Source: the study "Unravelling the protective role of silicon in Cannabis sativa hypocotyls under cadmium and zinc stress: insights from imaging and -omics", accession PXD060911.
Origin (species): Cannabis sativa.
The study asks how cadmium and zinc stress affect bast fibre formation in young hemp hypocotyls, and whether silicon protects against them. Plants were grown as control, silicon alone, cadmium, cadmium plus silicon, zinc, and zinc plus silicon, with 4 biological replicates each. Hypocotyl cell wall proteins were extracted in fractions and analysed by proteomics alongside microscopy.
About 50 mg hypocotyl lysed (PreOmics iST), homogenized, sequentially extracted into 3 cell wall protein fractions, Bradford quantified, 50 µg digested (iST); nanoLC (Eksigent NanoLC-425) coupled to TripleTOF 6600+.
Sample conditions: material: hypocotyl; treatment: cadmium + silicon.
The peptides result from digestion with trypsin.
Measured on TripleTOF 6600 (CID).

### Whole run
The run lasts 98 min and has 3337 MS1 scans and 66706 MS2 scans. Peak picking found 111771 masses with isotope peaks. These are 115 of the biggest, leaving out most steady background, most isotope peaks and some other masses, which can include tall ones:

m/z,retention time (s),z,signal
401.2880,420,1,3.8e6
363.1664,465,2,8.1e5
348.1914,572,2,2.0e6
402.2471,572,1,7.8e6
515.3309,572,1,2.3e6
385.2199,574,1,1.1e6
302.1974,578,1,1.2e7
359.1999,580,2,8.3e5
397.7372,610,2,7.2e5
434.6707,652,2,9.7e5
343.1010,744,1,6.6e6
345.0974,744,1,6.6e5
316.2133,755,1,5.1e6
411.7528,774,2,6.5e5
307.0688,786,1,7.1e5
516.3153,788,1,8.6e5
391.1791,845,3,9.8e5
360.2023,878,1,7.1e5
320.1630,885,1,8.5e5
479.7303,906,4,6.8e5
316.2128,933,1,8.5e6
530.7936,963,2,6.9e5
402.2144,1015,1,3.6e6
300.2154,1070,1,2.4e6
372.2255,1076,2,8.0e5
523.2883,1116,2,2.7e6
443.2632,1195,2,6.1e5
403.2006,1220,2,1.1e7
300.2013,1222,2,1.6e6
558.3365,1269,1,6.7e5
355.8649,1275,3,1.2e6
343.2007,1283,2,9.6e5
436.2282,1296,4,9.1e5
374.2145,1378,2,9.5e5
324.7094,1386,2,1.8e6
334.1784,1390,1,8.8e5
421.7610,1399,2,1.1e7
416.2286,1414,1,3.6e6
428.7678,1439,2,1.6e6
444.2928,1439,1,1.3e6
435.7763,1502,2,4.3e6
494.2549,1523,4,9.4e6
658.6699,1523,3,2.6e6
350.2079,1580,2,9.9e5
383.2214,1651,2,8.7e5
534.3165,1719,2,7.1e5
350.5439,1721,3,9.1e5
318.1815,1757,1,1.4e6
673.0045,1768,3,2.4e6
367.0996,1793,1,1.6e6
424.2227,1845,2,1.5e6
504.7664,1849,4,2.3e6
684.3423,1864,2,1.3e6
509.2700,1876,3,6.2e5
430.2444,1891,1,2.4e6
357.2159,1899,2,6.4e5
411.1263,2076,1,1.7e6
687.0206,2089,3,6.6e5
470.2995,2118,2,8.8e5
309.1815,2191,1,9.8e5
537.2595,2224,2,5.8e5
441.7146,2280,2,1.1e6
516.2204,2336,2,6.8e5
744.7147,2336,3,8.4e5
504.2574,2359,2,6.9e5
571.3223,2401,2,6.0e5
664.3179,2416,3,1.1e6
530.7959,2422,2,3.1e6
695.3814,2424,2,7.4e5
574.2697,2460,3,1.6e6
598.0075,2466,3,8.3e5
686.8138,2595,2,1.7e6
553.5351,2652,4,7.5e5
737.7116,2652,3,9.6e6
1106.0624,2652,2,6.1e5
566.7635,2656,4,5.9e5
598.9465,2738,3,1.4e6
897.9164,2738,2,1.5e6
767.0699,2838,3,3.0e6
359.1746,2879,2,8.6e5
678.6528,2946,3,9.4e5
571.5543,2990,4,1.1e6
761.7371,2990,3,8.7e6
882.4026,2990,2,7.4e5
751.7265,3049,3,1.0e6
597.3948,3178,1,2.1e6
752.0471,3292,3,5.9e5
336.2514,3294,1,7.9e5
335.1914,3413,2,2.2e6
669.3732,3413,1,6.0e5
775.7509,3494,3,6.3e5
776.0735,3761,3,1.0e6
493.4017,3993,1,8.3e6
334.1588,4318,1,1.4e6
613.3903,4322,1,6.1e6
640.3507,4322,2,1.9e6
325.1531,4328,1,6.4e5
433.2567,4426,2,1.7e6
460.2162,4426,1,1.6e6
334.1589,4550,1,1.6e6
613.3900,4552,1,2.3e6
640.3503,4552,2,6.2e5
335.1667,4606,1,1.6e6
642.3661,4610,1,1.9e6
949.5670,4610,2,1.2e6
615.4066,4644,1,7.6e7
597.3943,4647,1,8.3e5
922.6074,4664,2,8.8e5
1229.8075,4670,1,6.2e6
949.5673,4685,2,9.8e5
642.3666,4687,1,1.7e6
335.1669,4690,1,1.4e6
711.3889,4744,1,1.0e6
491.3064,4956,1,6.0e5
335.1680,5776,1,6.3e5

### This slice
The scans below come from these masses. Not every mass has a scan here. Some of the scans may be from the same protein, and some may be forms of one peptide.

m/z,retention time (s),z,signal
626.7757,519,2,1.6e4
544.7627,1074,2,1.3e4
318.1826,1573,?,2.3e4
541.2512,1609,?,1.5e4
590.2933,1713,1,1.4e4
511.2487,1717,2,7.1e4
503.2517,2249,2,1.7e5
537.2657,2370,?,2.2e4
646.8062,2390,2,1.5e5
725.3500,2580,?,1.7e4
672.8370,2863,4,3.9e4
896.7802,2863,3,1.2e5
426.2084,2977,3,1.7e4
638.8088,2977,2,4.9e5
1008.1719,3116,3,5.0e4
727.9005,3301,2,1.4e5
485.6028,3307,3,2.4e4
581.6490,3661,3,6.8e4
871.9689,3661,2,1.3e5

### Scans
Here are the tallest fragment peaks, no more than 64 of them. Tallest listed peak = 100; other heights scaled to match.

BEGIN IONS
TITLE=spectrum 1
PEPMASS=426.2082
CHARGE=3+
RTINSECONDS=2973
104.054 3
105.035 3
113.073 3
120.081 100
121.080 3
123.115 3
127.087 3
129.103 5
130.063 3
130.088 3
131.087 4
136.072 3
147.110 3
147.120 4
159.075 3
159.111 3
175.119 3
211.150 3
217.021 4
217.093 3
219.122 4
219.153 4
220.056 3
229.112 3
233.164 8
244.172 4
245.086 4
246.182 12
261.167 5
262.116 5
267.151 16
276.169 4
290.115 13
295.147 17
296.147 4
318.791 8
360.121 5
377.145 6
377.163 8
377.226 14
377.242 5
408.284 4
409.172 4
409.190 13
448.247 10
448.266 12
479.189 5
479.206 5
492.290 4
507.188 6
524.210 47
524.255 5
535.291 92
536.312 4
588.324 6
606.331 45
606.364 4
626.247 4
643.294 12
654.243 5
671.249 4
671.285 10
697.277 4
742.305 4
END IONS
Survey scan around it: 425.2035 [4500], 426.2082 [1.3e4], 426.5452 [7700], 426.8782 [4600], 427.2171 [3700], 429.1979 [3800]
Sequence: FFNDFASAMVK
Estimated confidence: 0.99
Lower-ranked matches: n/a
Source protein: Peroxidase (A0A803QJ77)
Assignments: 104.054 -> immonium M, 120.081 -> immonium F, 129.103 -> y1-H2O+, 130.088 -> y1-NH3+, 147.110 -> y1+, 246.182 -> y2+, 267.151 -> a2+, 295.147 -> b2+, 377.145 -> int FND, 377.226 -> y3+, 409.190 -> b3+, 448.266 -> y4+, 507.188 -> b4-NH3+, 524.210 -> b4+, 535.291 -> y5+, 588.324 -> y6-H2O+, 606.331 -> y6+, 643.294 -> a5+, 654.243 -> b5-NH3+, 671.285 -> b5+, 742.305 -> b6+

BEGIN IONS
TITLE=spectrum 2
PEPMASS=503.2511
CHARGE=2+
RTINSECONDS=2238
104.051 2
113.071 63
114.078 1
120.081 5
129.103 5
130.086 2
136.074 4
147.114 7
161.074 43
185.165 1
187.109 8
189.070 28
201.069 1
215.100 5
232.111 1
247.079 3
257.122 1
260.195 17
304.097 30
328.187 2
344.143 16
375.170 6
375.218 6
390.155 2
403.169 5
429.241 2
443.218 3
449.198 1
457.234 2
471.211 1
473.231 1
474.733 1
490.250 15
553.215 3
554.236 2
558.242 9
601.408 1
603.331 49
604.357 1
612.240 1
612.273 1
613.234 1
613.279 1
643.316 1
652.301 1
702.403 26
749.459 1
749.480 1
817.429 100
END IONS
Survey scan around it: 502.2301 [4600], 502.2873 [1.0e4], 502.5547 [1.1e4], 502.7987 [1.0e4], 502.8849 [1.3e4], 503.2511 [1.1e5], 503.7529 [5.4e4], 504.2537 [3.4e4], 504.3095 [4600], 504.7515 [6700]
Sequence: GMDVIDDIK
Estimated confidence: 0.99
Lower-ranked matches: n/a
Source protein: Peroxidase (A0A803QJ77)
Assignments: 104.051 -> immonium M, 129.103 -> y1-H2O+, 130.086 -> y1-NH3+, 147.114 -> y1+, 161.074 -> a2+, 187.109 -> int DV-CO, 189.070 -> b2+, 215.100 -> int DV, 260.195 -> y2+, 304.097 -> b3+, 328.187 -> int DVI, 344.143 -> int IDD, 375.170 -> a4+, 375.218 -> y3+, 403.169 -> b4+, 473.231 -> y4-NH3+, 474.733 -> y8++, 490.250 -> y4+, 603.331 -> y5+, 702.403 -> y6+, 817.429 -> y7+

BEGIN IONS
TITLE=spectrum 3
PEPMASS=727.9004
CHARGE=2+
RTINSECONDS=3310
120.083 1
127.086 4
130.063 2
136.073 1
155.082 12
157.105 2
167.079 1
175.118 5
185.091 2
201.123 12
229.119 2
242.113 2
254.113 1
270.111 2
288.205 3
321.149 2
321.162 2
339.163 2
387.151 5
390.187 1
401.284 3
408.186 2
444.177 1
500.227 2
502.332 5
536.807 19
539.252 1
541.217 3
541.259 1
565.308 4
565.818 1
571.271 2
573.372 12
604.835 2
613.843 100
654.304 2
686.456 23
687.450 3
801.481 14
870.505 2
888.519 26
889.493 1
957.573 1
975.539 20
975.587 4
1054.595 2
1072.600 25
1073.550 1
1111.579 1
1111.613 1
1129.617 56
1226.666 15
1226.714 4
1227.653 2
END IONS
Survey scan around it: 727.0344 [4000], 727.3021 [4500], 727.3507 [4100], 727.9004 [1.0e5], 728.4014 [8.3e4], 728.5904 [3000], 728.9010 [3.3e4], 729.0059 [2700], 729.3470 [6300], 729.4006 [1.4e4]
Sequence: DLPGPSSDLATLIR
Estimated confidence: 0.99
Lower-ranked matches: n/a
Source protein: Peroxidase (A0A803QJ77)
Assignments: 127.086 -> int PG-CO, 155.082 -> int PG, 167.079 -> int PS-H2O, 175.118 -> y1+, 185.091 -> int PS, 201.123 -> a2+, 229.119 -> b2+, 242.113 -> int GPS, 288.205 -> y2+, 339.163 -> int PGPS, 387.151 -> int PSSD, 401.284 -> y3+, 502.332 -> y4+, 536.807 -> y10++, 565.308 -> y11++, 571.271 -> int PSSDLA, 573.372 -> y5+, 604.835 -> y12-H2O++, 613.843 -> y12++, 654.304 -> b7+, 686.456 -> y6+, 801.481 -> y7+, 870.505 -> y8-H2O+, 888.519 -> y8+, 975.539 -> y9+, 1054.595 -> y10-H2O+, 1072.600 -> y10+, 1111.613 -> y11-H2O+, 1129.617 -> y11+, 1226.666 -> y12+

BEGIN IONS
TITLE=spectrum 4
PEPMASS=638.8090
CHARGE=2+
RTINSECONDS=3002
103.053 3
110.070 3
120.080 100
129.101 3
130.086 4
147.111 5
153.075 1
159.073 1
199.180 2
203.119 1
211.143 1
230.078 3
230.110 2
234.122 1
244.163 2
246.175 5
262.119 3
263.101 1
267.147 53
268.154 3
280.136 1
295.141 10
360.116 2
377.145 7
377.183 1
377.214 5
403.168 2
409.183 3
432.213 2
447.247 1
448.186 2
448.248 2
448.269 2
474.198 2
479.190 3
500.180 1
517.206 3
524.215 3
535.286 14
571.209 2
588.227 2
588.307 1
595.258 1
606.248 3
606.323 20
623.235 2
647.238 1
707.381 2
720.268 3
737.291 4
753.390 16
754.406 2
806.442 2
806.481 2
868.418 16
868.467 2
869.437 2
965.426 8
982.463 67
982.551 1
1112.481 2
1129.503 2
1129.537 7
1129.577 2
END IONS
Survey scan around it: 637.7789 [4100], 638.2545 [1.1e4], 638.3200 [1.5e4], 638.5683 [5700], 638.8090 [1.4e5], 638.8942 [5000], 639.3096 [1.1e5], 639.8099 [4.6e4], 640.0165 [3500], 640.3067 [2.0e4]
Same neutral mass as scan 1, in a different charge state and at about the same time. Recurring here: that scan's b2+, b3+, b4+, y1+, y2+, y5+ and y6+.
Sequence: FFNDFASAMVK
Estimated confidence: 0.99
Lower-ranked matches: n/a
Source protein: Peroxidase (A0A803QJ77)
Assignments: 120.080 -> immonium F, 129.101 -> y1-H2O+, 130.086 -> y1-NH3+, 147.111 -> y1+, 230.110 -> int ASA, 234.122 -> int FN-CO, 246.175 -> y2+, 262.119 -> int FN, 263.101 -> int DF, 267.147 -> a2+, 268.154 -> y5++, 295.141 -> b2+, 377.145 -> int FND, 377.214 -> y3+, 409.183 -> b3+, 448.248 -> y4+, 524.215 -> b4+, 535.286 -> y5+, 588.307 -> y6-H2O+, 606.323 -> y6+, 753.390 -> y7+, 868.418 -> y8+, 965.426 -> y9-NH3+, 982.463 -> y9+, 1112.481 -> b10-H2O+, 1129.537 -> y10+

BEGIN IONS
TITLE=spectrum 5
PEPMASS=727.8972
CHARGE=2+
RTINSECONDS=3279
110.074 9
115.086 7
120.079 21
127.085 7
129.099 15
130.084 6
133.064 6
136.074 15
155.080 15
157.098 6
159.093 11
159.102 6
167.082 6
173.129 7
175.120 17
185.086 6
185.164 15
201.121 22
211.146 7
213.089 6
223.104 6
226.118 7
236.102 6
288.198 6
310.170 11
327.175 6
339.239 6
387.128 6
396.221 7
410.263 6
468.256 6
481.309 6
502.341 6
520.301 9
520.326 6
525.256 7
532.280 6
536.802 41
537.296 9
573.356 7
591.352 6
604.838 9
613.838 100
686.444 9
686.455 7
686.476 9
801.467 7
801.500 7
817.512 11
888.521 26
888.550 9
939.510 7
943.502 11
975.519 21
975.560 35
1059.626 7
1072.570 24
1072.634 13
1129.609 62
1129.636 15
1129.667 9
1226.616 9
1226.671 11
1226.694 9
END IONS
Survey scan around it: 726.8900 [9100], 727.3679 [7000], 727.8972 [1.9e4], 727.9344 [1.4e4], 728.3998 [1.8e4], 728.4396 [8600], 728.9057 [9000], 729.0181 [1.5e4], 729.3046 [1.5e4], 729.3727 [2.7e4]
Same precursor as scan 3. The peaks in common include scan 3's y4+, y6+, y8+, y9+, y10++, y11+, y12+ and y12++.
Sequence: DLPGPSSDLATLIR
Estimated confidence: 0.99
Lower-ranked matches: n/a
Source protein: Peroxidase (A0A803QJ77)
Assignments: 127.085 -> int PG-CO, 155.080 -> int PG, 175.120 -> y1+, 201.121 -> a2+, 211.146 -> int LP, 288.198 -> y2+, 502.341 -> y4+, 536.802 -> y10++, 604.838 -> y12-H2O++, 613.838 -> y12++, 686.455 -> y6+, 888.521 -> y8+, 975.560 -> y9+, 1129.609 -> y11+, 1226.671 -> y12+

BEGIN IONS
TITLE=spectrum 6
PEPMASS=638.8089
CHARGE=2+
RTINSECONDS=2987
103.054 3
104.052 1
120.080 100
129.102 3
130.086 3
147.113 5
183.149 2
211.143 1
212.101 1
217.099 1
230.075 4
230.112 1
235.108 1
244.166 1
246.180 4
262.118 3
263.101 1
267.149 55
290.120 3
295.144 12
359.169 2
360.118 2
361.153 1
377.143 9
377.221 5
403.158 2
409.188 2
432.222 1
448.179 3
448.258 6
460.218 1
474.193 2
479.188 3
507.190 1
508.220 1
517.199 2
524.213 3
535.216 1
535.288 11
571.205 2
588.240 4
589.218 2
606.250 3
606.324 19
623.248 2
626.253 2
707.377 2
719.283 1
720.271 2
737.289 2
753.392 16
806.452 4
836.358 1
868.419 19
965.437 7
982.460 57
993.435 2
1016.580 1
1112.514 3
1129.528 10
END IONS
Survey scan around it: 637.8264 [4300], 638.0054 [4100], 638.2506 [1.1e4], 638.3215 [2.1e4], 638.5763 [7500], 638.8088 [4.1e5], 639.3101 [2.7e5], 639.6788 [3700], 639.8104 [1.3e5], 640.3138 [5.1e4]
Same precursor as scan 4 and at about the same time. Recurring here: that scan's y3+, y4+, y5+, y6+, y7+, y8+, y9+ and y10+.
Sequence: FFNDFASAMVK
Estimated confidence: 0.99
Lower-ranked matches: n/a
Source protein: Peroxidase (A0A803QJ77)
Assignments: 104.052 -> immonium M, 120.080 -> immonium F, 129.102 -> y1-H2O+, 130.086 -> y1-NH3+, 147.113 -> y1+, 212.101 -> int ASA-H2O, 230.075 -> int ND, 230.112 -> int ASA, 235.108 -> int DF-CO, 246.180 -> y2+, 262.118 -> int FN, 263.101 -> int DF, 267.149 -> a2+, 295.144 -> b2+, 361.153 -> int ASAM, 377.143 -> int FND, 377.221 -> y3+, 409.188 -> b3+, 448.179 -> int NDFA, 448.258 -> y4+, 507.190 -> b4-NH3+, 524.213 -> b4+, 535.288 -> y5+, 606.324 -> y6+, 753.392 -> y7+, 868.419 -> y8+, 965.437 -> y9-NH3+, 982.460 -> y9+, 1112.514 -> y10-NH3+, 1129.528 -> y10+

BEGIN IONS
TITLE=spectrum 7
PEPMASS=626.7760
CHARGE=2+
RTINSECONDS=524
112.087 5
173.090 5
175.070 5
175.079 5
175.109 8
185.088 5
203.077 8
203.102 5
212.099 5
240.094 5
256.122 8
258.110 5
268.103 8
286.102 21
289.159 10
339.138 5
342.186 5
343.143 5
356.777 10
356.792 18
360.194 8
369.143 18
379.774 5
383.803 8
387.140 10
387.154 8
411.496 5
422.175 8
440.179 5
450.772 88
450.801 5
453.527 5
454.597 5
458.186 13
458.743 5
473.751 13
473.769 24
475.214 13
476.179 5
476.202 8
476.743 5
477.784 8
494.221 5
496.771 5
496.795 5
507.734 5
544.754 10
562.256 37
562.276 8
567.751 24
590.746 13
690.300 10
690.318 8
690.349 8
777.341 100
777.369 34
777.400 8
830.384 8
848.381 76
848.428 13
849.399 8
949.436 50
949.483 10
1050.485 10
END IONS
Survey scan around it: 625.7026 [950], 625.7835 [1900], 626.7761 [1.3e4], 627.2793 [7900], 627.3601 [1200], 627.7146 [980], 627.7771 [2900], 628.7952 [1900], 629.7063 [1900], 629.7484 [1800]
Sequence: DSTTASQSDANR
Estimated confidence: 0.99
Lower-ranked matches: n/a
Source protein: Peroxidase (A0A803QJ77)
Assignments: 112.087 -> immonium R-NH3, 173.090 -> int TA, 175.070 -> a2+, 175.109 -> int TT-CO, 203.102 -> int TT, 286.102 -> b3-H2O+, 289.159 -> y2+, 342.186 -> y3-H2O+, 360.194 -> y3+, 387.154 -> b4-H2O+, 458.186 -> b5-H2O+, 475.214 -> y9++, 476.202 -> b5+, 562.256 -> y5+, 690.318 -> y6+, 777.341 -> y7+, 830.384 -> y8-H2O+, 848.381 -> y8+, 949.436 -> y9+, 1050.485 -> y10+

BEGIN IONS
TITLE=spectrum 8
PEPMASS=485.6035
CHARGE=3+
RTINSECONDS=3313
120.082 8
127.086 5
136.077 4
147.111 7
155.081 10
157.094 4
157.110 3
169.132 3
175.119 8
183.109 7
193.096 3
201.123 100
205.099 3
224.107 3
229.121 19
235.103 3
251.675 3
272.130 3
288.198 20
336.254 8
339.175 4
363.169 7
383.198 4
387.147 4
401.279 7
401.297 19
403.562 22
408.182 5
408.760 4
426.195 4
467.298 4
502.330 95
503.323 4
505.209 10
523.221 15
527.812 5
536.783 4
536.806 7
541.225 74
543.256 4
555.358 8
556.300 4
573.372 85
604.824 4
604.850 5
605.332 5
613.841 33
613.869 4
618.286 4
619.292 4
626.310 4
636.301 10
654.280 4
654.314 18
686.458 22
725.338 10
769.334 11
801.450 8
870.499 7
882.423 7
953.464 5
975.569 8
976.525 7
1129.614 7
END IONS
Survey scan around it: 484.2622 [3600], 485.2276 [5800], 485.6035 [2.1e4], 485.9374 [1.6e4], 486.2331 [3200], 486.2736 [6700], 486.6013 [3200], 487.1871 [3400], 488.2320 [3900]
Same neutral mass as scan 3, in a different charge state and at about the same time. Recurring here: that scan's y2+, y3+, y4+, y5+, y6+, y10++, y11+ and y12++.
Sequence: DLPGPSSDLATLIR
Estimated confidence: 0.99
Lower-ranked matches: n/a
Source protein: Peroxidase (A0A803QJ77)
Assignments: 127.086 -> int PG-CO, 155.081 -> int PG, 157.110 -> y1-H2O+, 175.119 -> y1+, 201.123 -> a2+, 229.121 -> b2+, 251.675 -> y4++, 288.198 -> y2+, 383.198 -> b4+, 401.279 -> y3+, 502.330 -> y4+, 536.806 -> y10++, 541.225 -> int PGPSSD, 555.358 -> y5-H2O+, 556.300 -> y11-H2O++, 573.372 -> y5+, 604.824 -> y12-H2O++, 605.332 -> y12-NH3++, 613.841 -> y12++, 636.301 -> b7-H2O+, 654.314 -> b7+, 686.458 -> y6+, 769.334 -> b8+, 870.499 -> y8-H2O+, 882.423 -> b9+, 953.464 -> b10+, 1129.614 -> y11+

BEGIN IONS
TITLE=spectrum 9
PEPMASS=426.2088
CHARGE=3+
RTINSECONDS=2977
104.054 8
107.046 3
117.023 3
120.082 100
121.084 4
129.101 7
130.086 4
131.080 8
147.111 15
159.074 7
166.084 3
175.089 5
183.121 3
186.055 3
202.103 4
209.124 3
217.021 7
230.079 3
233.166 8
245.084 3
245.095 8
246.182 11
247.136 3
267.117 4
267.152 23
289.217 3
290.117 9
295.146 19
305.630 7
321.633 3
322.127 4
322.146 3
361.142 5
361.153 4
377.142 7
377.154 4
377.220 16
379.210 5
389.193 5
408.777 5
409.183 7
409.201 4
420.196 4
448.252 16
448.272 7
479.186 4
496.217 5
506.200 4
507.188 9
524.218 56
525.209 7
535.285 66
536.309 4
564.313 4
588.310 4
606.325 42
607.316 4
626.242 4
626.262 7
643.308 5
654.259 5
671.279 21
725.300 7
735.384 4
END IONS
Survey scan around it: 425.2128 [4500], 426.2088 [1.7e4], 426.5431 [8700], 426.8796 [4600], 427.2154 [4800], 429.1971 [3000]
Same neutral mass as scan 4, in a different charge state and at about the same time. The peaks in common include scan 4's b3+, b4+, y1+, y2+, y3+, y4+, y5+ and y6+.
Sequence: FFNDFASAMVK
Estimated confidence: 0.99
Lower-ranked matches: n/a
Source protein: Peroxidase (A0A803QJ77)
Assignments: 104.054 -> immonium M, 120.082 -> immonium F, 121.084 -> immonium F isotope, 129.101 -> y1-H2O+, 130.086 -> y1-NH3+, 147.111 -> y1+, 246.182 -> y2+, 267.152 -> a2+, 290.117 -> int SAM, 295.146 -> b2+, 361.153 -> int ASAM, 377.142 -> int FND, 377.220 -> y3+, 409.183 -> b3+, 420.196 -> precursor-H2O+++, 448.252 -> y4+, 496.217 -> a4+, 506.200 -> b4-H2O+, 507.188 -> b4-NH3+, 524.218 -> b4+, 535.285 -> y5+, 588.310 -> y6-H2O+, 606.325 -> y6+, 654.259 -> b5-NH3+, 671.279 -> b5+, 725.300 -> b6-NH3+, 735.384 -> y7-H2O+

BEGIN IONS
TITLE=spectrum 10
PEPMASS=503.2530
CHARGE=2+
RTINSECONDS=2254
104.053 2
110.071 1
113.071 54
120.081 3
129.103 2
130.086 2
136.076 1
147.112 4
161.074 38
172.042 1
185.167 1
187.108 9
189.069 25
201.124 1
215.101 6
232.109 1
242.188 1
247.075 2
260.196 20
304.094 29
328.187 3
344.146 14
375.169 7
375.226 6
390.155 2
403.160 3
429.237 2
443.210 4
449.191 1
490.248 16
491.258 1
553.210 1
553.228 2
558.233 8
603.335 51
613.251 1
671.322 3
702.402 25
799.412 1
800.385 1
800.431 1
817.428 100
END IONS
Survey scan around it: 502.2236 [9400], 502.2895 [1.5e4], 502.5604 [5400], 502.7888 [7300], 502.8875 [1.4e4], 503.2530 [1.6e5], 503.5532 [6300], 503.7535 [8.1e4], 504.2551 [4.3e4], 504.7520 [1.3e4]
The same precursor as scan 2 and at about the same time. The peaks in common include that scan's b4+, y1+, y2+, y3+, y4+, y5+, y6+ and y7+.
Sequence: GMDVIDDIK
Estimated confidence: 0.99
Lower-ranked matches: n/a
Source protein: Peroxidase (A0A803QJ77)
Assignments: 104.053 -> immonium M, 129.103 -> y1-H2O+, 130.086 -> y1-NH3+, 147.112 -> y1+, 161.074 -> a2+, 187.108 -> int DV-CO, 189.069 -> b2+, 215.101 -> int DV, 247.075 -> int MD, 260.196 -> y2+, 304.094 -> b3+, 328.187 -> int DVI, 344.146 -> int IDD, 375.169 -> a4+, 375.226 -> y3+, 403.160 -> b4+, 443.210 -> int DVID, 490.248 -> y4+, 603.335 -> y5+, 702.402 -> y6+, 799.412 -> y7-H2O+, 817.428 -> y7+

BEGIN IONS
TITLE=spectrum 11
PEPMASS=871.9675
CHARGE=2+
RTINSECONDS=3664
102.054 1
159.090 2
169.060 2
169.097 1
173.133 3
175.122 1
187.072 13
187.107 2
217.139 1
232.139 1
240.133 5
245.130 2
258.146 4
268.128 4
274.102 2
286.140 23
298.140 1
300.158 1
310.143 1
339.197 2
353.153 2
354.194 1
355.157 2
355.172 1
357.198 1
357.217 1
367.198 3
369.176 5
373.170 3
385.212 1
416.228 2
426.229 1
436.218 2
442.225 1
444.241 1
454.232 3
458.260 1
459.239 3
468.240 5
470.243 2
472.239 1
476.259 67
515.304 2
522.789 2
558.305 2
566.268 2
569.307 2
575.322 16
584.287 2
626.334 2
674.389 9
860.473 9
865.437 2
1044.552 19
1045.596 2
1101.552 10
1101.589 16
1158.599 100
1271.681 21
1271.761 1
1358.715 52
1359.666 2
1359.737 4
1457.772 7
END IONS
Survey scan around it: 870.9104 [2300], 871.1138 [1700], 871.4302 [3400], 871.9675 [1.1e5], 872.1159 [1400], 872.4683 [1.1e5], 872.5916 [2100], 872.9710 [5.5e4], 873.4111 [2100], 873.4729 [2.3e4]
Sequence: EGVVSLGGPSWVVPFGR
Estimated confidence: 0.99
Lower-ranked matches: n/a
Source protein: Peroxidase (A0A803QJ77)
Assignments: 102.054 -> a1+, 159.090 -> immonium W, 169.060 -> b2-H2O+, 169.097 -> int VS-H2O, 175.122 -> y1+, 187.072 -> b2+, 187.107 -> int VS, 232.139 -> y2+, 258.146 -> a3+, 268.128 -> b3-H2O+, 286.140 -> b3+, 367.198 -> b4-H2O+, 385.212 -> b4+, 444.241 -> a5+, 454.232 -> b5-H2O+, 459.239 -> y4-NH3+, 472.239 -> b5+, 476.259 -> y4+, 522.789 -> y9++, 558.305 -> y5-NH3+, 569.307 -> int PSWVV, 575.322 -> y5+, 674.389 -> y6+, 860.473 -> y7+, 865.437 -> b10-H2O+, 1044.552 -> y9+, 1101.589 -> y10+, 1158.599 -> y11+, 1271.681 -> y12+, 1358.715 -> y13+, 1457.772 -> y14+

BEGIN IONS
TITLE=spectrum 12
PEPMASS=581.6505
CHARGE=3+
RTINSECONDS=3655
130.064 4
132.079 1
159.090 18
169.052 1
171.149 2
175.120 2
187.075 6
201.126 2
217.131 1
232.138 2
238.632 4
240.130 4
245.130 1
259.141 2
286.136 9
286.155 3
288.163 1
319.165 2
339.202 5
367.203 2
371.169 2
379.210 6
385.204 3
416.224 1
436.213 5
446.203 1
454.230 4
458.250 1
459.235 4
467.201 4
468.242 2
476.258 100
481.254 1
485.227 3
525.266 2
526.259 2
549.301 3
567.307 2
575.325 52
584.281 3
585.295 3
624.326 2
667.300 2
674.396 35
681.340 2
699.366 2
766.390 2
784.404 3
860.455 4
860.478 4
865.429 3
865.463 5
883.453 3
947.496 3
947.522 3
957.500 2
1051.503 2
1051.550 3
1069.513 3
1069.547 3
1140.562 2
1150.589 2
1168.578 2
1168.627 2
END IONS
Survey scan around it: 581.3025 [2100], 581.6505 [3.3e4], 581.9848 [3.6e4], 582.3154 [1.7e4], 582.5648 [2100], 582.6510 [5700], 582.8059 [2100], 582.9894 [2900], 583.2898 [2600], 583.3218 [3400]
Same neutral mass as scan 11, in a different charge state and at about the same time. Shared peaks include that scan's b3+, b4+, y1+, y2+, y4+, y5+, y6+ and y7+.
Sequence: EGVVSLGGPSWVVPFGR
Estimated confidence: 0.99
Lower-ranked matches: n/a
Source protein: Peroxidase (A0A803QJ77)
Assignments: 159.090 -> immonium W, 175.120 -> y1+, 217.131 -> int PF-CO, 232.138 -> y2+, 238.632 -> y4++, 245.130 -> int PF, 286.136 -> b3+, 286.155 -> int WV, 367.203 -> b4-H2O+, 371.169 -> int PSW, 379.210 -> y3+, 385.204 -> b4+, 454.230 -> b5-H2O+, 458.250 -> y4-H2O+, 459.235 -> y4-NH3+, 476.258 -> y4+, 567.307 -> b6-H2O+, 575.325 -> y5+, 624.326 -> b7-H2O+, 674.396 -> y6+, 699.366 -> b8+, 860.478 -> y7+, 865.429 -> b10-H2O+, 883.453 -> b10+, 947.522 -> y8+, 1051.503 -> b11-H2O+, 1069.547 -> b11+, 1150.589 -> b12-H2O+, 1168.578 -> b12+

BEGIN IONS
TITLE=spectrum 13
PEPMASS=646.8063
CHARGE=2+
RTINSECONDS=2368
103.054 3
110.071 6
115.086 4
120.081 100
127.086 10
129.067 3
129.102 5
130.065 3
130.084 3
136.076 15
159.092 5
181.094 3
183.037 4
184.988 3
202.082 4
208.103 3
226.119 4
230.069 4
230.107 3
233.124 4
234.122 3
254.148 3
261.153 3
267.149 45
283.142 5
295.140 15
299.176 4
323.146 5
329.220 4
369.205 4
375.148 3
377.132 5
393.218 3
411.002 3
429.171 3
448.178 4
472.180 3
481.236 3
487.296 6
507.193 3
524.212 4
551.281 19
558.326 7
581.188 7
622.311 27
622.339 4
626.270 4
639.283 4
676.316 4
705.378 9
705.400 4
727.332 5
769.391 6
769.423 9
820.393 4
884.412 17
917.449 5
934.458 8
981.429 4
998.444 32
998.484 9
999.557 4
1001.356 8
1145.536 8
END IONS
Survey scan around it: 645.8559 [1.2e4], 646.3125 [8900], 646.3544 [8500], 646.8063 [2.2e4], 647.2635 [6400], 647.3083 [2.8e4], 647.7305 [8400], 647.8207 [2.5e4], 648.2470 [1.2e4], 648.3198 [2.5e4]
Against scan 9, this peptide measures about 15.99 Da heavier. Recurring here: scan 9's b2+ and b4+. Moved by the same mass: that scan's y3+ to 393.218, y5+ to 551.281, y6+ to 622.311.
Sequence: FFNDFASAM[Oxidation]VK
Estimated confidence: 0.99
Lower-ranked matches: n/a
Source protein: Peroxidase (A0A803QJ77)
Assignments: 120.081 -> immonium F, 129.102 -> y1-H2O+, 130.084 -> y1-NH3+, 267.149 -> a2+, 295.140 -> b2+, 393.218 -> y3+, 448.178 -> int NDFA, 507.193 -> b4-NH3+, 524.212 -> b4+, 551.281 -> y5+, 622.311 -> y6+, 769.391 -> y7+, 884.412 -> y8+, 934.458 -> y9-CH4SO+, 981.429 -> y9-NH3+, 998.444 -> y9+, 1145.536 -> y10+

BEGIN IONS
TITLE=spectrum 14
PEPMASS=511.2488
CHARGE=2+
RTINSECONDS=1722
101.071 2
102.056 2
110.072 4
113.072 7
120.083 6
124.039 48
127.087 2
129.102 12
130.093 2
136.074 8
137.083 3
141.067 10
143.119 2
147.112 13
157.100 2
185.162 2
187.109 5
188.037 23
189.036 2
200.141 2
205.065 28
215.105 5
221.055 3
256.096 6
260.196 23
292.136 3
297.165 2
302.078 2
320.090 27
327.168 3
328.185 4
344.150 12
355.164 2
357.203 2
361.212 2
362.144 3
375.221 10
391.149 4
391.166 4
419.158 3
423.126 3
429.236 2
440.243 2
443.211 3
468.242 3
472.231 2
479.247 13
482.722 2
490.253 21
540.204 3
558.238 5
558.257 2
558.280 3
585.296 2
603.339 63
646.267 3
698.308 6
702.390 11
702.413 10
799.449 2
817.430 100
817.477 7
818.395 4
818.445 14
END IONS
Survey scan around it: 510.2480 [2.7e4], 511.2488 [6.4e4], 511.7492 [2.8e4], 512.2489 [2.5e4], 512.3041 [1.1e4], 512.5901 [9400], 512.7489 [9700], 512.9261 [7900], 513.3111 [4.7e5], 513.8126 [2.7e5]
Compared with scan 10, this peptide measures about 15.99 Da heavier. Recurring here: that scan's y1+, y2+, y3+, y4+, y5+, y6+ and y7+. Shifted by that mass: that scan's b2+ to 205.065, b3+ to 320.090, b4+ to 419.158.
Sequence: GM[Oxidation]DVIDDIK
Estimated confidence: 0.99
Lower-ranked matches: n/a
Source protein: Peroxidase (A0A803QJ77)
Assignments: 129.102 -> y1-H2O+, 141.067 -> b2-CH4SO+, 147.112 -> y1+, 205.065 -> b2+, 260.196 -> y2+, 302.078 -> b3-H2O+, 320.090 -> b3+, 328.185 -> int DVI, 375.221 -> y3+, 391.166 -> a4+, 419.158 -> b4+, 443.211 -> int DVID, 468.242 -> b5-CH4SO+, 472.231 -> y4-H2O+, 479.247 -> precursor-CH4SO++, 490.253 -> y4+, 603.339 -> y5+, 702.413 -> y6+, 817.430 -> y7+

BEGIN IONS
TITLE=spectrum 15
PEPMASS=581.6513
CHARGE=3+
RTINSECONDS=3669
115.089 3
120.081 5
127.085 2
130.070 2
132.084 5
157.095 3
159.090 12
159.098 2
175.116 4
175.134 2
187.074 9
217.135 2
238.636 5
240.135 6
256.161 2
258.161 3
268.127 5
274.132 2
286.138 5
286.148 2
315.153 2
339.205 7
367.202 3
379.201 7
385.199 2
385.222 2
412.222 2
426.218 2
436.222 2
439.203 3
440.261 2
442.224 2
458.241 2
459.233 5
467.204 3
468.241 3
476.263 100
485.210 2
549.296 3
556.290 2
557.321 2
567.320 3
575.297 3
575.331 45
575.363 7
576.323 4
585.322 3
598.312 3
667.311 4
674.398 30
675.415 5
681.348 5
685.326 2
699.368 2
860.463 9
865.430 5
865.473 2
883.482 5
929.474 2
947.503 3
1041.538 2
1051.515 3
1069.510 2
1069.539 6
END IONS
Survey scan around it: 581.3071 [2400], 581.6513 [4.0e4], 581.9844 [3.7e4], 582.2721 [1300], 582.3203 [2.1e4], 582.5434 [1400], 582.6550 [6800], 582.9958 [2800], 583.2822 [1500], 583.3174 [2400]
The same precursor as scan 12 and at about the same time. Shared peaks include scan 12's b11+, y1+, y4+, y4++, y5+, y6+, y7+ and y8+.
Sequence: EGVVSLGGPSWVVPFGR
Estimated confidence: 0.99
Lower-ranked matches: n/a
Source protein: Peroxidase (A0A803QJ77)
Assignments: 120.081 -> immonium F, 159.090 -> immonium W, 175.116 -> y1+, 187.074 -> b2+, 238.636 -> y4++, 268.127 -> b3-H2O+, 286.138 -> b3+, 367.202 -> b4-H2O+, 385.222 -> int WVV, 459.233 -> y4-NH3+, 476.263 -> y4+, 567.320 -> b6-H2O+, 575.331 -> y5+, 585.322 -> b6+, 674.398 -> y6+, 681.348 -> b8-H2O+, 699.368 -> b8+, 860.463 -> y7+, 865.430 -> b10-H2O+, 947.503 -> y8+, 1041.538 -> a11+, 1051.515 -> b11-H2O+, 1069.539 -> b11+

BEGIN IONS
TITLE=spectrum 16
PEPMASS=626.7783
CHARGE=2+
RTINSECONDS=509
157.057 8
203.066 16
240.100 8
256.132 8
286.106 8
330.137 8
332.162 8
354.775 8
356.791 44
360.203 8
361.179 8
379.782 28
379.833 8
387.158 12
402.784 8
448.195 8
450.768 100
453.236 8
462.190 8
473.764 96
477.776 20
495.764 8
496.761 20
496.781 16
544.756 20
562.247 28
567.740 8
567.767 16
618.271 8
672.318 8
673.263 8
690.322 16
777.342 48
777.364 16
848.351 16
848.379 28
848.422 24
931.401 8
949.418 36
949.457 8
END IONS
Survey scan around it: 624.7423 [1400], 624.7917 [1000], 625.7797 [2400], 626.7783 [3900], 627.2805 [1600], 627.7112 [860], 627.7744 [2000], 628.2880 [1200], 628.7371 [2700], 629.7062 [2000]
Same precursor as scan 7 and at about the same time. Recurring here: that scan's y3+, y5+, y6+, y7+, y8+ and y9+.
Sequence: DSTTASQSDANR
Estimated confidence: 0.99
Lower-ranked matches: n/a
Source protein: Peroxidase (A0A803QJ77)
Assignments: 203.066 -> b2+, 286.106 -> b3-H2O+, 360.203 -> y3+, 387.158 -> b4-H2O+, 562.247 -> y5+, 618.271 -> precursor-NH3++, 672.318 -> y6-H2O+, 673.263 -> b7-H2O+, 690.322 -> y6+, 777.342 -> y7+, 848.379 -> y8+, 931.401 -> y9-H2O+, 949.418 -> y9+

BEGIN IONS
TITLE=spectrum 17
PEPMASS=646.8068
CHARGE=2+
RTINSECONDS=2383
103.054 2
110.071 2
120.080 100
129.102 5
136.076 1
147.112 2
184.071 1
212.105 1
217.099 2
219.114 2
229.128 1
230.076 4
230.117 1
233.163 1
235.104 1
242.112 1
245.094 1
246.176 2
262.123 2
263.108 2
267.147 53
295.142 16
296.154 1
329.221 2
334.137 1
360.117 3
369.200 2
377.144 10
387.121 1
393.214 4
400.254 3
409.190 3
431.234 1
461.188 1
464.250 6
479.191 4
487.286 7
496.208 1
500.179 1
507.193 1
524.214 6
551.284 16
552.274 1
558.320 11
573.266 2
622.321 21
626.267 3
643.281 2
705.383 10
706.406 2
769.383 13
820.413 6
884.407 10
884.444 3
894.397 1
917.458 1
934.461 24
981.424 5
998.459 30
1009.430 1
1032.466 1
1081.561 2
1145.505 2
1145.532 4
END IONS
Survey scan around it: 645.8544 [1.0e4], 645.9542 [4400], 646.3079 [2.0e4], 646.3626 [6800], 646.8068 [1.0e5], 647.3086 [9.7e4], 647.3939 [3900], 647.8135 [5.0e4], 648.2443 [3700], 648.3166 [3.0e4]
Same precursor as scan 13 and at about the same time. Shared peaks include that scan's b4+, y3+, y5+, y6+, y7+, y8+, y9+ and y10+.
Sequence: FFNDFASAM[Oxidation]VK
Estimated confidence: 0.99
Lower-ranked matches: n/a
Source protein: Peroxidase (A0A803QJ77)
Assignments: 120.080 -> immonium F, 129.102 -> y1-H2O+, 147.112 -> y1+, 219.114 -> int FA, 230.076 -> int ND, 267.147 -> a2+, 295.142 -> b2+, 334.137 -> int DFA, 377.144 -> int FND, 393.214 -> y3+, 400.254 -> y4-CH4SO+, 409.190 -> b3+, 464.250 -> y4+, 487.286 -> y5-CH4SO+, 507.193 -> b4-NH3+, 524.214 -> b4+, 551.284 -> y5+, 558.320 -> y6-CH4SO+, 573.266 -> y10++, 622.321 -> y6+, 769.383 -> y7+, 820.413 -> y8-CH4SO+, 884.407 -> y8+, 934.461 -> y9-CH4SO+, 981.424 -> y9-NH3+, 998.459 -> y9+, 1145.532 -> y10+

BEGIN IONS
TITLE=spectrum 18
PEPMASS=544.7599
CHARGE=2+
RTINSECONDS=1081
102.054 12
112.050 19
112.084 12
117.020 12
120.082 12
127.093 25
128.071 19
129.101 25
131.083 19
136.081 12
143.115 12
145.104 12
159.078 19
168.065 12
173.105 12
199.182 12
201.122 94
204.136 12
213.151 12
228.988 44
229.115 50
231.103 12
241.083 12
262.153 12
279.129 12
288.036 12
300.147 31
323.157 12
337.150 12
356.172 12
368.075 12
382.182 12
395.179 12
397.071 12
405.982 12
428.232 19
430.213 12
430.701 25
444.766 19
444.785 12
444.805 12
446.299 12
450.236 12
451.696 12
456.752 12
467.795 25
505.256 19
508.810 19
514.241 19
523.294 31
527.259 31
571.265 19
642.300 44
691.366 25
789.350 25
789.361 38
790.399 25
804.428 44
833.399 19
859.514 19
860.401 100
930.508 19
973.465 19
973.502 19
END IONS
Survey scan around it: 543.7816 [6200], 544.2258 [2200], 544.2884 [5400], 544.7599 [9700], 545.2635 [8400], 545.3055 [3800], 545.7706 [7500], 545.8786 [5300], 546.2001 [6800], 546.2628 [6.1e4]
Sequence: DIAFDQHSR
Estimated confidence: 0.99
Lower-ranked matches: n/a
Source protein: RuBisCO large subunit-binding protein subunit alpha, chloroplastic (LOC115721093, A0A803PZ77)
Assignments: 120.082 -> immonium F, 201.122 -> a2+, 229.115 -> b2+, 262.153 -> y2+, 382.182 -> y3-NH3+, 395.179 -> y6++, 430.701 -> y7++, 527.259 -> y4+, 642.300 -> y5+, 789.361 -> y6+, 860.401 -> y7+, 973.502 -> y8+

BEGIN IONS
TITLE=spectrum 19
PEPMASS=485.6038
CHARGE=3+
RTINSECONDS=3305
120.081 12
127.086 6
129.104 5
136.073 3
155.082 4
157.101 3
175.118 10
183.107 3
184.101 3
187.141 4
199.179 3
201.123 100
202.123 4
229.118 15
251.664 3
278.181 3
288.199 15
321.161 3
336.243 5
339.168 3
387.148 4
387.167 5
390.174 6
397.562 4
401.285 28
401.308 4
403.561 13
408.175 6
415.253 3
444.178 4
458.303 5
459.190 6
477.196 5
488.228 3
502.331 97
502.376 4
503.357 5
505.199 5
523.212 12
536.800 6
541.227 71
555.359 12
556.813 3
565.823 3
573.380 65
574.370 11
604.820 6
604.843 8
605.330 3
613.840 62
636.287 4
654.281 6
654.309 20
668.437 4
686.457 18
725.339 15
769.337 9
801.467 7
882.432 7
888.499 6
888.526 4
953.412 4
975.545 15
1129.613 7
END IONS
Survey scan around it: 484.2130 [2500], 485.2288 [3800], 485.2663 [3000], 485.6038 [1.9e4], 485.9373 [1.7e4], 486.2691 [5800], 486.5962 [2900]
Same precursor as scan 8 and at about the same time. Shared peaks include that scan's y2+, y3+, y4+, y5+, y6+, y10++, y11+ and y12++.
Sequence: DLPGPSSDLATLIR
Estimated confidence: 0.99
Lower-ranked matches: n/a
Source protein: Peroxidase (A0A803QJ77)
Assignments: 127.086 -> int PG-CO, 155.082 -> int PG, 175.118 -> y1+, 201.123 -> a2+, 229.118 -> b2+, 278.181 -> y5-H2O++, 288.199 -> y2+, 339.168 -> int PGPS, 387.148 -> int PSSD, 401.285 -> y3+, 502.331 -> y4+, 536.800 -> y10++, 541.227 -> int PGPSSD, 555.359 -> y5-H2O+, 573.380 -> y5+, 604.843 -> y12-H2O++, 605.330 -> y12-NH3++, 613.840 -> y12++, 636.287 -> b7-H2O+, 654.309 -> b7+, 668.437 -> y6-H2O+, 686.457 -> y6+, 769.337 -> b8+, 882.432 -> b9+, 888.526 -> y8+, 975.545 -> y9+, 1129.613 -> y11+

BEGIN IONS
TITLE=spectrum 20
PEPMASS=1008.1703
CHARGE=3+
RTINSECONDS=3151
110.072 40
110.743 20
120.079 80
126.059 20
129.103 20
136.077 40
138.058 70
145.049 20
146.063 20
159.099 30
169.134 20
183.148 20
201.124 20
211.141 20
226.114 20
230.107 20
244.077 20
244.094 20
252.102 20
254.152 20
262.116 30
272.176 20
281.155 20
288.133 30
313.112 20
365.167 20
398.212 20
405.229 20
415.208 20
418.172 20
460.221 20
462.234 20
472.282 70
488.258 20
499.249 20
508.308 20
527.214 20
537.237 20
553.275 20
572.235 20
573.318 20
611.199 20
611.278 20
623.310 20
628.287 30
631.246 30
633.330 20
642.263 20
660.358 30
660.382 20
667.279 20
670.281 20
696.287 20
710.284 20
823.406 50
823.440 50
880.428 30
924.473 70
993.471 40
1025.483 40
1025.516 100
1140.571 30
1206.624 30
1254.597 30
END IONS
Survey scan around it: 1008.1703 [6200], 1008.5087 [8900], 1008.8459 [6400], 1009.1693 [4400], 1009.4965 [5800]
Sequence: GLLHSDQELFNGGSQDSLVTTYSTSPLR
Estimated confidence: 0.90
Lower-ranked matches: n/a
Source protein: Peroxidase (A0A803QJ77)
Assignments: 110.072 -> immonium H, 120.079 -> immonium F, 136.077 -> immonium Y, 472.282 -> y4+, 488.258 -> b9-H2O++, 623.310 -> b6+, 660.358 -> y6+, 823.440 -> y7+, 880.428 -> b8+, 924.473 -> y8+, 1025.516 -> y9+, 1140.571 -> b10+, 1254.597 -> b11+

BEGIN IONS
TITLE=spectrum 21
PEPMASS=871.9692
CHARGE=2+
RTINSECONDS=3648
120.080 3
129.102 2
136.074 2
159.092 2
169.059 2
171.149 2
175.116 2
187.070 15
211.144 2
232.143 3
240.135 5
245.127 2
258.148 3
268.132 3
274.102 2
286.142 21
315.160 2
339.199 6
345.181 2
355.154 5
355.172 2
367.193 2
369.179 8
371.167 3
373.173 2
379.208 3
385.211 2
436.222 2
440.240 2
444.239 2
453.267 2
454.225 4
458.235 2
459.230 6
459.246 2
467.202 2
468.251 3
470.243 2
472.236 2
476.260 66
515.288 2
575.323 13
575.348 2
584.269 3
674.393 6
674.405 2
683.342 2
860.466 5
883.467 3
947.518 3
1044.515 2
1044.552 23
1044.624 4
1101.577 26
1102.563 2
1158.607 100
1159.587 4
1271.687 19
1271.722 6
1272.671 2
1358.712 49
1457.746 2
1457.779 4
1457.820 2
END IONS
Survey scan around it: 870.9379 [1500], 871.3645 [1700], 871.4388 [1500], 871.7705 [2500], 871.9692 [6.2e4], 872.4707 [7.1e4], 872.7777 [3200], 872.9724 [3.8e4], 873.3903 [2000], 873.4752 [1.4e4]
The same precursor as scan 11 and at about the same time. Recurring here: scan 11's y6+, y7+, y9+, y10+, y11+, y12+, y13+ and y14+.
Sequence: EGVVSLGGPSWVVPFGR
Estimated confidence: 0.99
Lower-ranked matches: n/a
Source protein: Peroxidase (A0A803QJ77)
Assignments: 120.080 -> immonium F, 159.092 -> immonium W, 169.059 -> b2-H2O+, 175.116 -> y1+, 187.070 -> b2+, 232.143 -> y2+, 245.127 -> int PF, 258.148 -> a3+, 268.132 -> b3-H2O+, 286.142 -> b3+, 367.193 -> b4-H2O+, 371.167 -> int PSW, 379.208 -> y3+, 385.211 -> b4+, 454.225 -> b5-H2O+, 459.230 -> y4-NH3+, 472.236 -> b5+, 476.260 -> y4+, 575.323 -> y5+, 674.393 -> y6+, 860.466 -> y7+, 883.467 -> b10+, 947.518 -> y8+, 1044.552 -> y9+, 1101.577 -> y10+, 1158.607 -> y11+, 1271.687 -> y12+, 1358.712 -> y13+, 1457.779 -> y14+

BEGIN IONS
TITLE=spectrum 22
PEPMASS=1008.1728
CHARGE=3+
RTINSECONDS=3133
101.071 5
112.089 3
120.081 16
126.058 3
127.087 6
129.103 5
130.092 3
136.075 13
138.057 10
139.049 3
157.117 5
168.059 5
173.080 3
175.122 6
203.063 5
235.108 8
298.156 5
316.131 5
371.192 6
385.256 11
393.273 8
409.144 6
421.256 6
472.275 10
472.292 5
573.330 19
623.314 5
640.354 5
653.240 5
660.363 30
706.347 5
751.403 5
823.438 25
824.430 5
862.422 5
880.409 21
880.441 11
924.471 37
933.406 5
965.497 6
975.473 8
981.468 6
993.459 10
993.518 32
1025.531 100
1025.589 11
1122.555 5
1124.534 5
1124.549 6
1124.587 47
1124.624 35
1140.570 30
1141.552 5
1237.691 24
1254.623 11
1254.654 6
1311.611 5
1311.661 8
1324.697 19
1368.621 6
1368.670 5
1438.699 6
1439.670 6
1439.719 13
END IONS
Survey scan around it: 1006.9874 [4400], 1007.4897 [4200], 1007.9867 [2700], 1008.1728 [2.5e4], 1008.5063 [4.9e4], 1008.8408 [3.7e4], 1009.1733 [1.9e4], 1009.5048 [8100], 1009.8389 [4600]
Same precursor as scan 20 and at about the same time. Shared peaks include scan 20's b8+, b10+, b11+, y4+, y6+, y7+, y8+ and y9+.
Sequence: GLLHSDQELFNGGSQDSLVTTYSTSPLR
Estimated confidence: 0.99
Lower-ranked matches: n/a
Source protein: Peroxidase (A0A803QJ77)
Assignments: 101.071 -> immonium Q, 120.081 -> immonium F, 136.075 -> immonium Y, 175.122 -> y1+, 371.192 -> int QEL, 385.256 -> y3+, 421.256 -> b4+, 472.292 -> y4+, 573.330 -> y5+, 623.314 -> b6+, 660.363 -> y6+, 823.438 -> y7+, 862.422 -> b8-H2O+, 880.409 -> b8+, 924.471 -> y8+, 975.473 -> b9-H2O+, 993.518 -> b9+, 1025.531 -> y9+, 1122.555 -> b10-H2O+, 1124.587 -> y10+, 1140.570 -> b10+, 1237.691 -> y11+, 1254.623 -> b11+, 1311.611 -> b12+, 1324.697 -> y12+, 1368.670 -> b13+, 1439.719 -> y13+

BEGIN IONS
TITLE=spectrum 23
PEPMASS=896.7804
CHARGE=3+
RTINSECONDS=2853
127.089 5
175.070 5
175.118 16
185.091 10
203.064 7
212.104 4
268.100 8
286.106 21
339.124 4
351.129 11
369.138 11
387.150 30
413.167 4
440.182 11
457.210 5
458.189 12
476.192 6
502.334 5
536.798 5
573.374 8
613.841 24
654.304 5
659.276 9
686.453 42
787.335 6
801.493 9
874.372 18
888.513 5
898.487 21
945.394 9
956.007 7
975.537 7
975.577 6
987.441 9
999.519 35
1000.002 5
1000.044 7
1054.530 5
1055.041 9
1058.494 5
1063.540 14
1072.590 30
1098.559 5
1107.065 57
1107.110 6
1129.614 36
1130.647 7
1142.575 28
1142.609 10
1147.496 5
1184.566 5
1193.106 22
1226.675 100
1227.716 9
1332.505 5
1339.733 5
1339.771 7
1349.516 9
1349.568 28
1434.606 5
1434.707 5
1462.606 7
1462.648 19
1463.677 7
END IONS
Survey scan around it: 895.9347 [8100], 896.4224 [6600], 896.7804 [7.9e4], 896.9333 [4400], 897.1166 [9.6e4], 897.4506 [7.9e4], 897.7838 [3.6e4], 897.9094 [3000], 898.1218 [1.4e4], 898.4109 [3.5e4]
Against scan 19, this peptide measures about 1233.53 Da heavier. Recurring here: scan 19's y4+, y5+, y6+, y8+, y9+, y10++, y11+ and y12++. Moved by the same mass: that scan's b2+ to 1462.648 (b14+ here).
Sequence: DSTTASQSDANRDLPGPSSDLATLIR
Estimated confidence: 0.99
Lower-ranked matches: n/a
Source protein: Peroxidase (A0A803QJ77)
Assignments: 175.070 -> a2+, 175.118 -> y1+, 185.091 -> int PS, 203.064 -> b2+, 286.106 -> b3-H2O+, 387.150 -> b4-H2O+, 458.189 -> b5-H2O+, 476.192 -> b5+, 502.334 -> y4+, 536.798 -> y10++, 573.374 -> y5+, 613.841 -> y12++, 686.453 -> y6+, 801.493 -> y7+, 888.513 -> y8+, 898.487 -> y17++, 956.007 -> y18++, 975.537 -> y9+, 999.519 -> y19++, 1054.530 -> y20-H2O++, 1055.041 -> y20-NH3++, 1058.494 -> b21++, 1063.540 -> y20++, 1072.590 -> y10+, 1098.559 -> y21-NH3++, 1107.065 -> y21++, 1129.614 -> y11+, 1142.575 -> y22++, 1193.106 -> y23++, 1226.675 -> y12+, 1332.505 -> b13-NH3+, 1339.771 -> y13+, 1349.568 -> b13+, 1462.648 -> b14+

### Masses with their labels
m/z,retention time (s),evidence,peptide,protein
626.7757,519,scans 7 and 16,DSTTASQSDANR,Peroxidase (A0A803QJ77)
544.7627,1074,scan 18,DIAFDQHSR,"RuBisCO large subunit-binding protein subunit alpha, chloroplastic (A0A803PZ77)"
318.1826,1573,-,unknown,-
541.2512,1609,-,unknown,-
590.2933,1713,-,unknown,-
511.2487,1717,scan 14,GM[Oxidation]DVIDDIK,Peroxidase (A0A803QJ77)
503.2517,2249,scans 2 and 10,GMDVIDDIK,Peroxidase (A0A803QJ77)
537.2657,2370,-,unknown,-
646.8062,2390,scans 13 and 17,FFNDFASAM[Oxidation]VK,Peroxidase (A0A803QJ77)
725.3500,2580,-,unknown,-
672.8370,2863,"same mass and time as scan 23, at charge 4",DSTTASQSDANRDLPGPSSDLATLIR,Peroxidase (A0A803QJ77)
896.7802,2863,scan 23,DSTTASQSDANRDLPGPSSDLATLIR,Peroxidase (A0A803QJ77)
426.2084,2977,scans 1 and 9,FFNDFASAMVK,Peroxidase (A0A803QJ77)
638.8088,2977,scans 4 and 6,FFNDFASAMVK,Peroxidase (A0A803QJ77)
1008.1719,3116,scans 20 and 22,GLLHSDQELFNGGSQDSLVTTYSTSPLR,Peroxidase (A0A803QJ77)
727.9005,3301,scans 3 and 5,DLPGPSSDLATLIR,Peroxidase (A0A803QJ77)
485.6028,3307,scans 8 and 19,DLPGPSSDLATLIR,Peroxidase (A0A803QJ77)
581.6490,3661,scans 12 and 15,EGVVSLGGPSWVVPFGR,Peroxidase (A0A803QJ77)
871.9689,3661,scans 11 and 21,EGVVSLGGPSWVVPFGR,Peroxidase (A0A803QJ77)

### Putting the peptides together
- Scans 1, 2, 3, 4, 5, 6, 7, 8, 9, 10, 11, 12, 13, 14, 15, 16, 17, 19, 20, 21, 22 and 23: 7 peptides of Peroxidase (A0A803QJ77). These scans cover residues 75-83, 106-122, 124-149 and 232-270 of its 292 residues.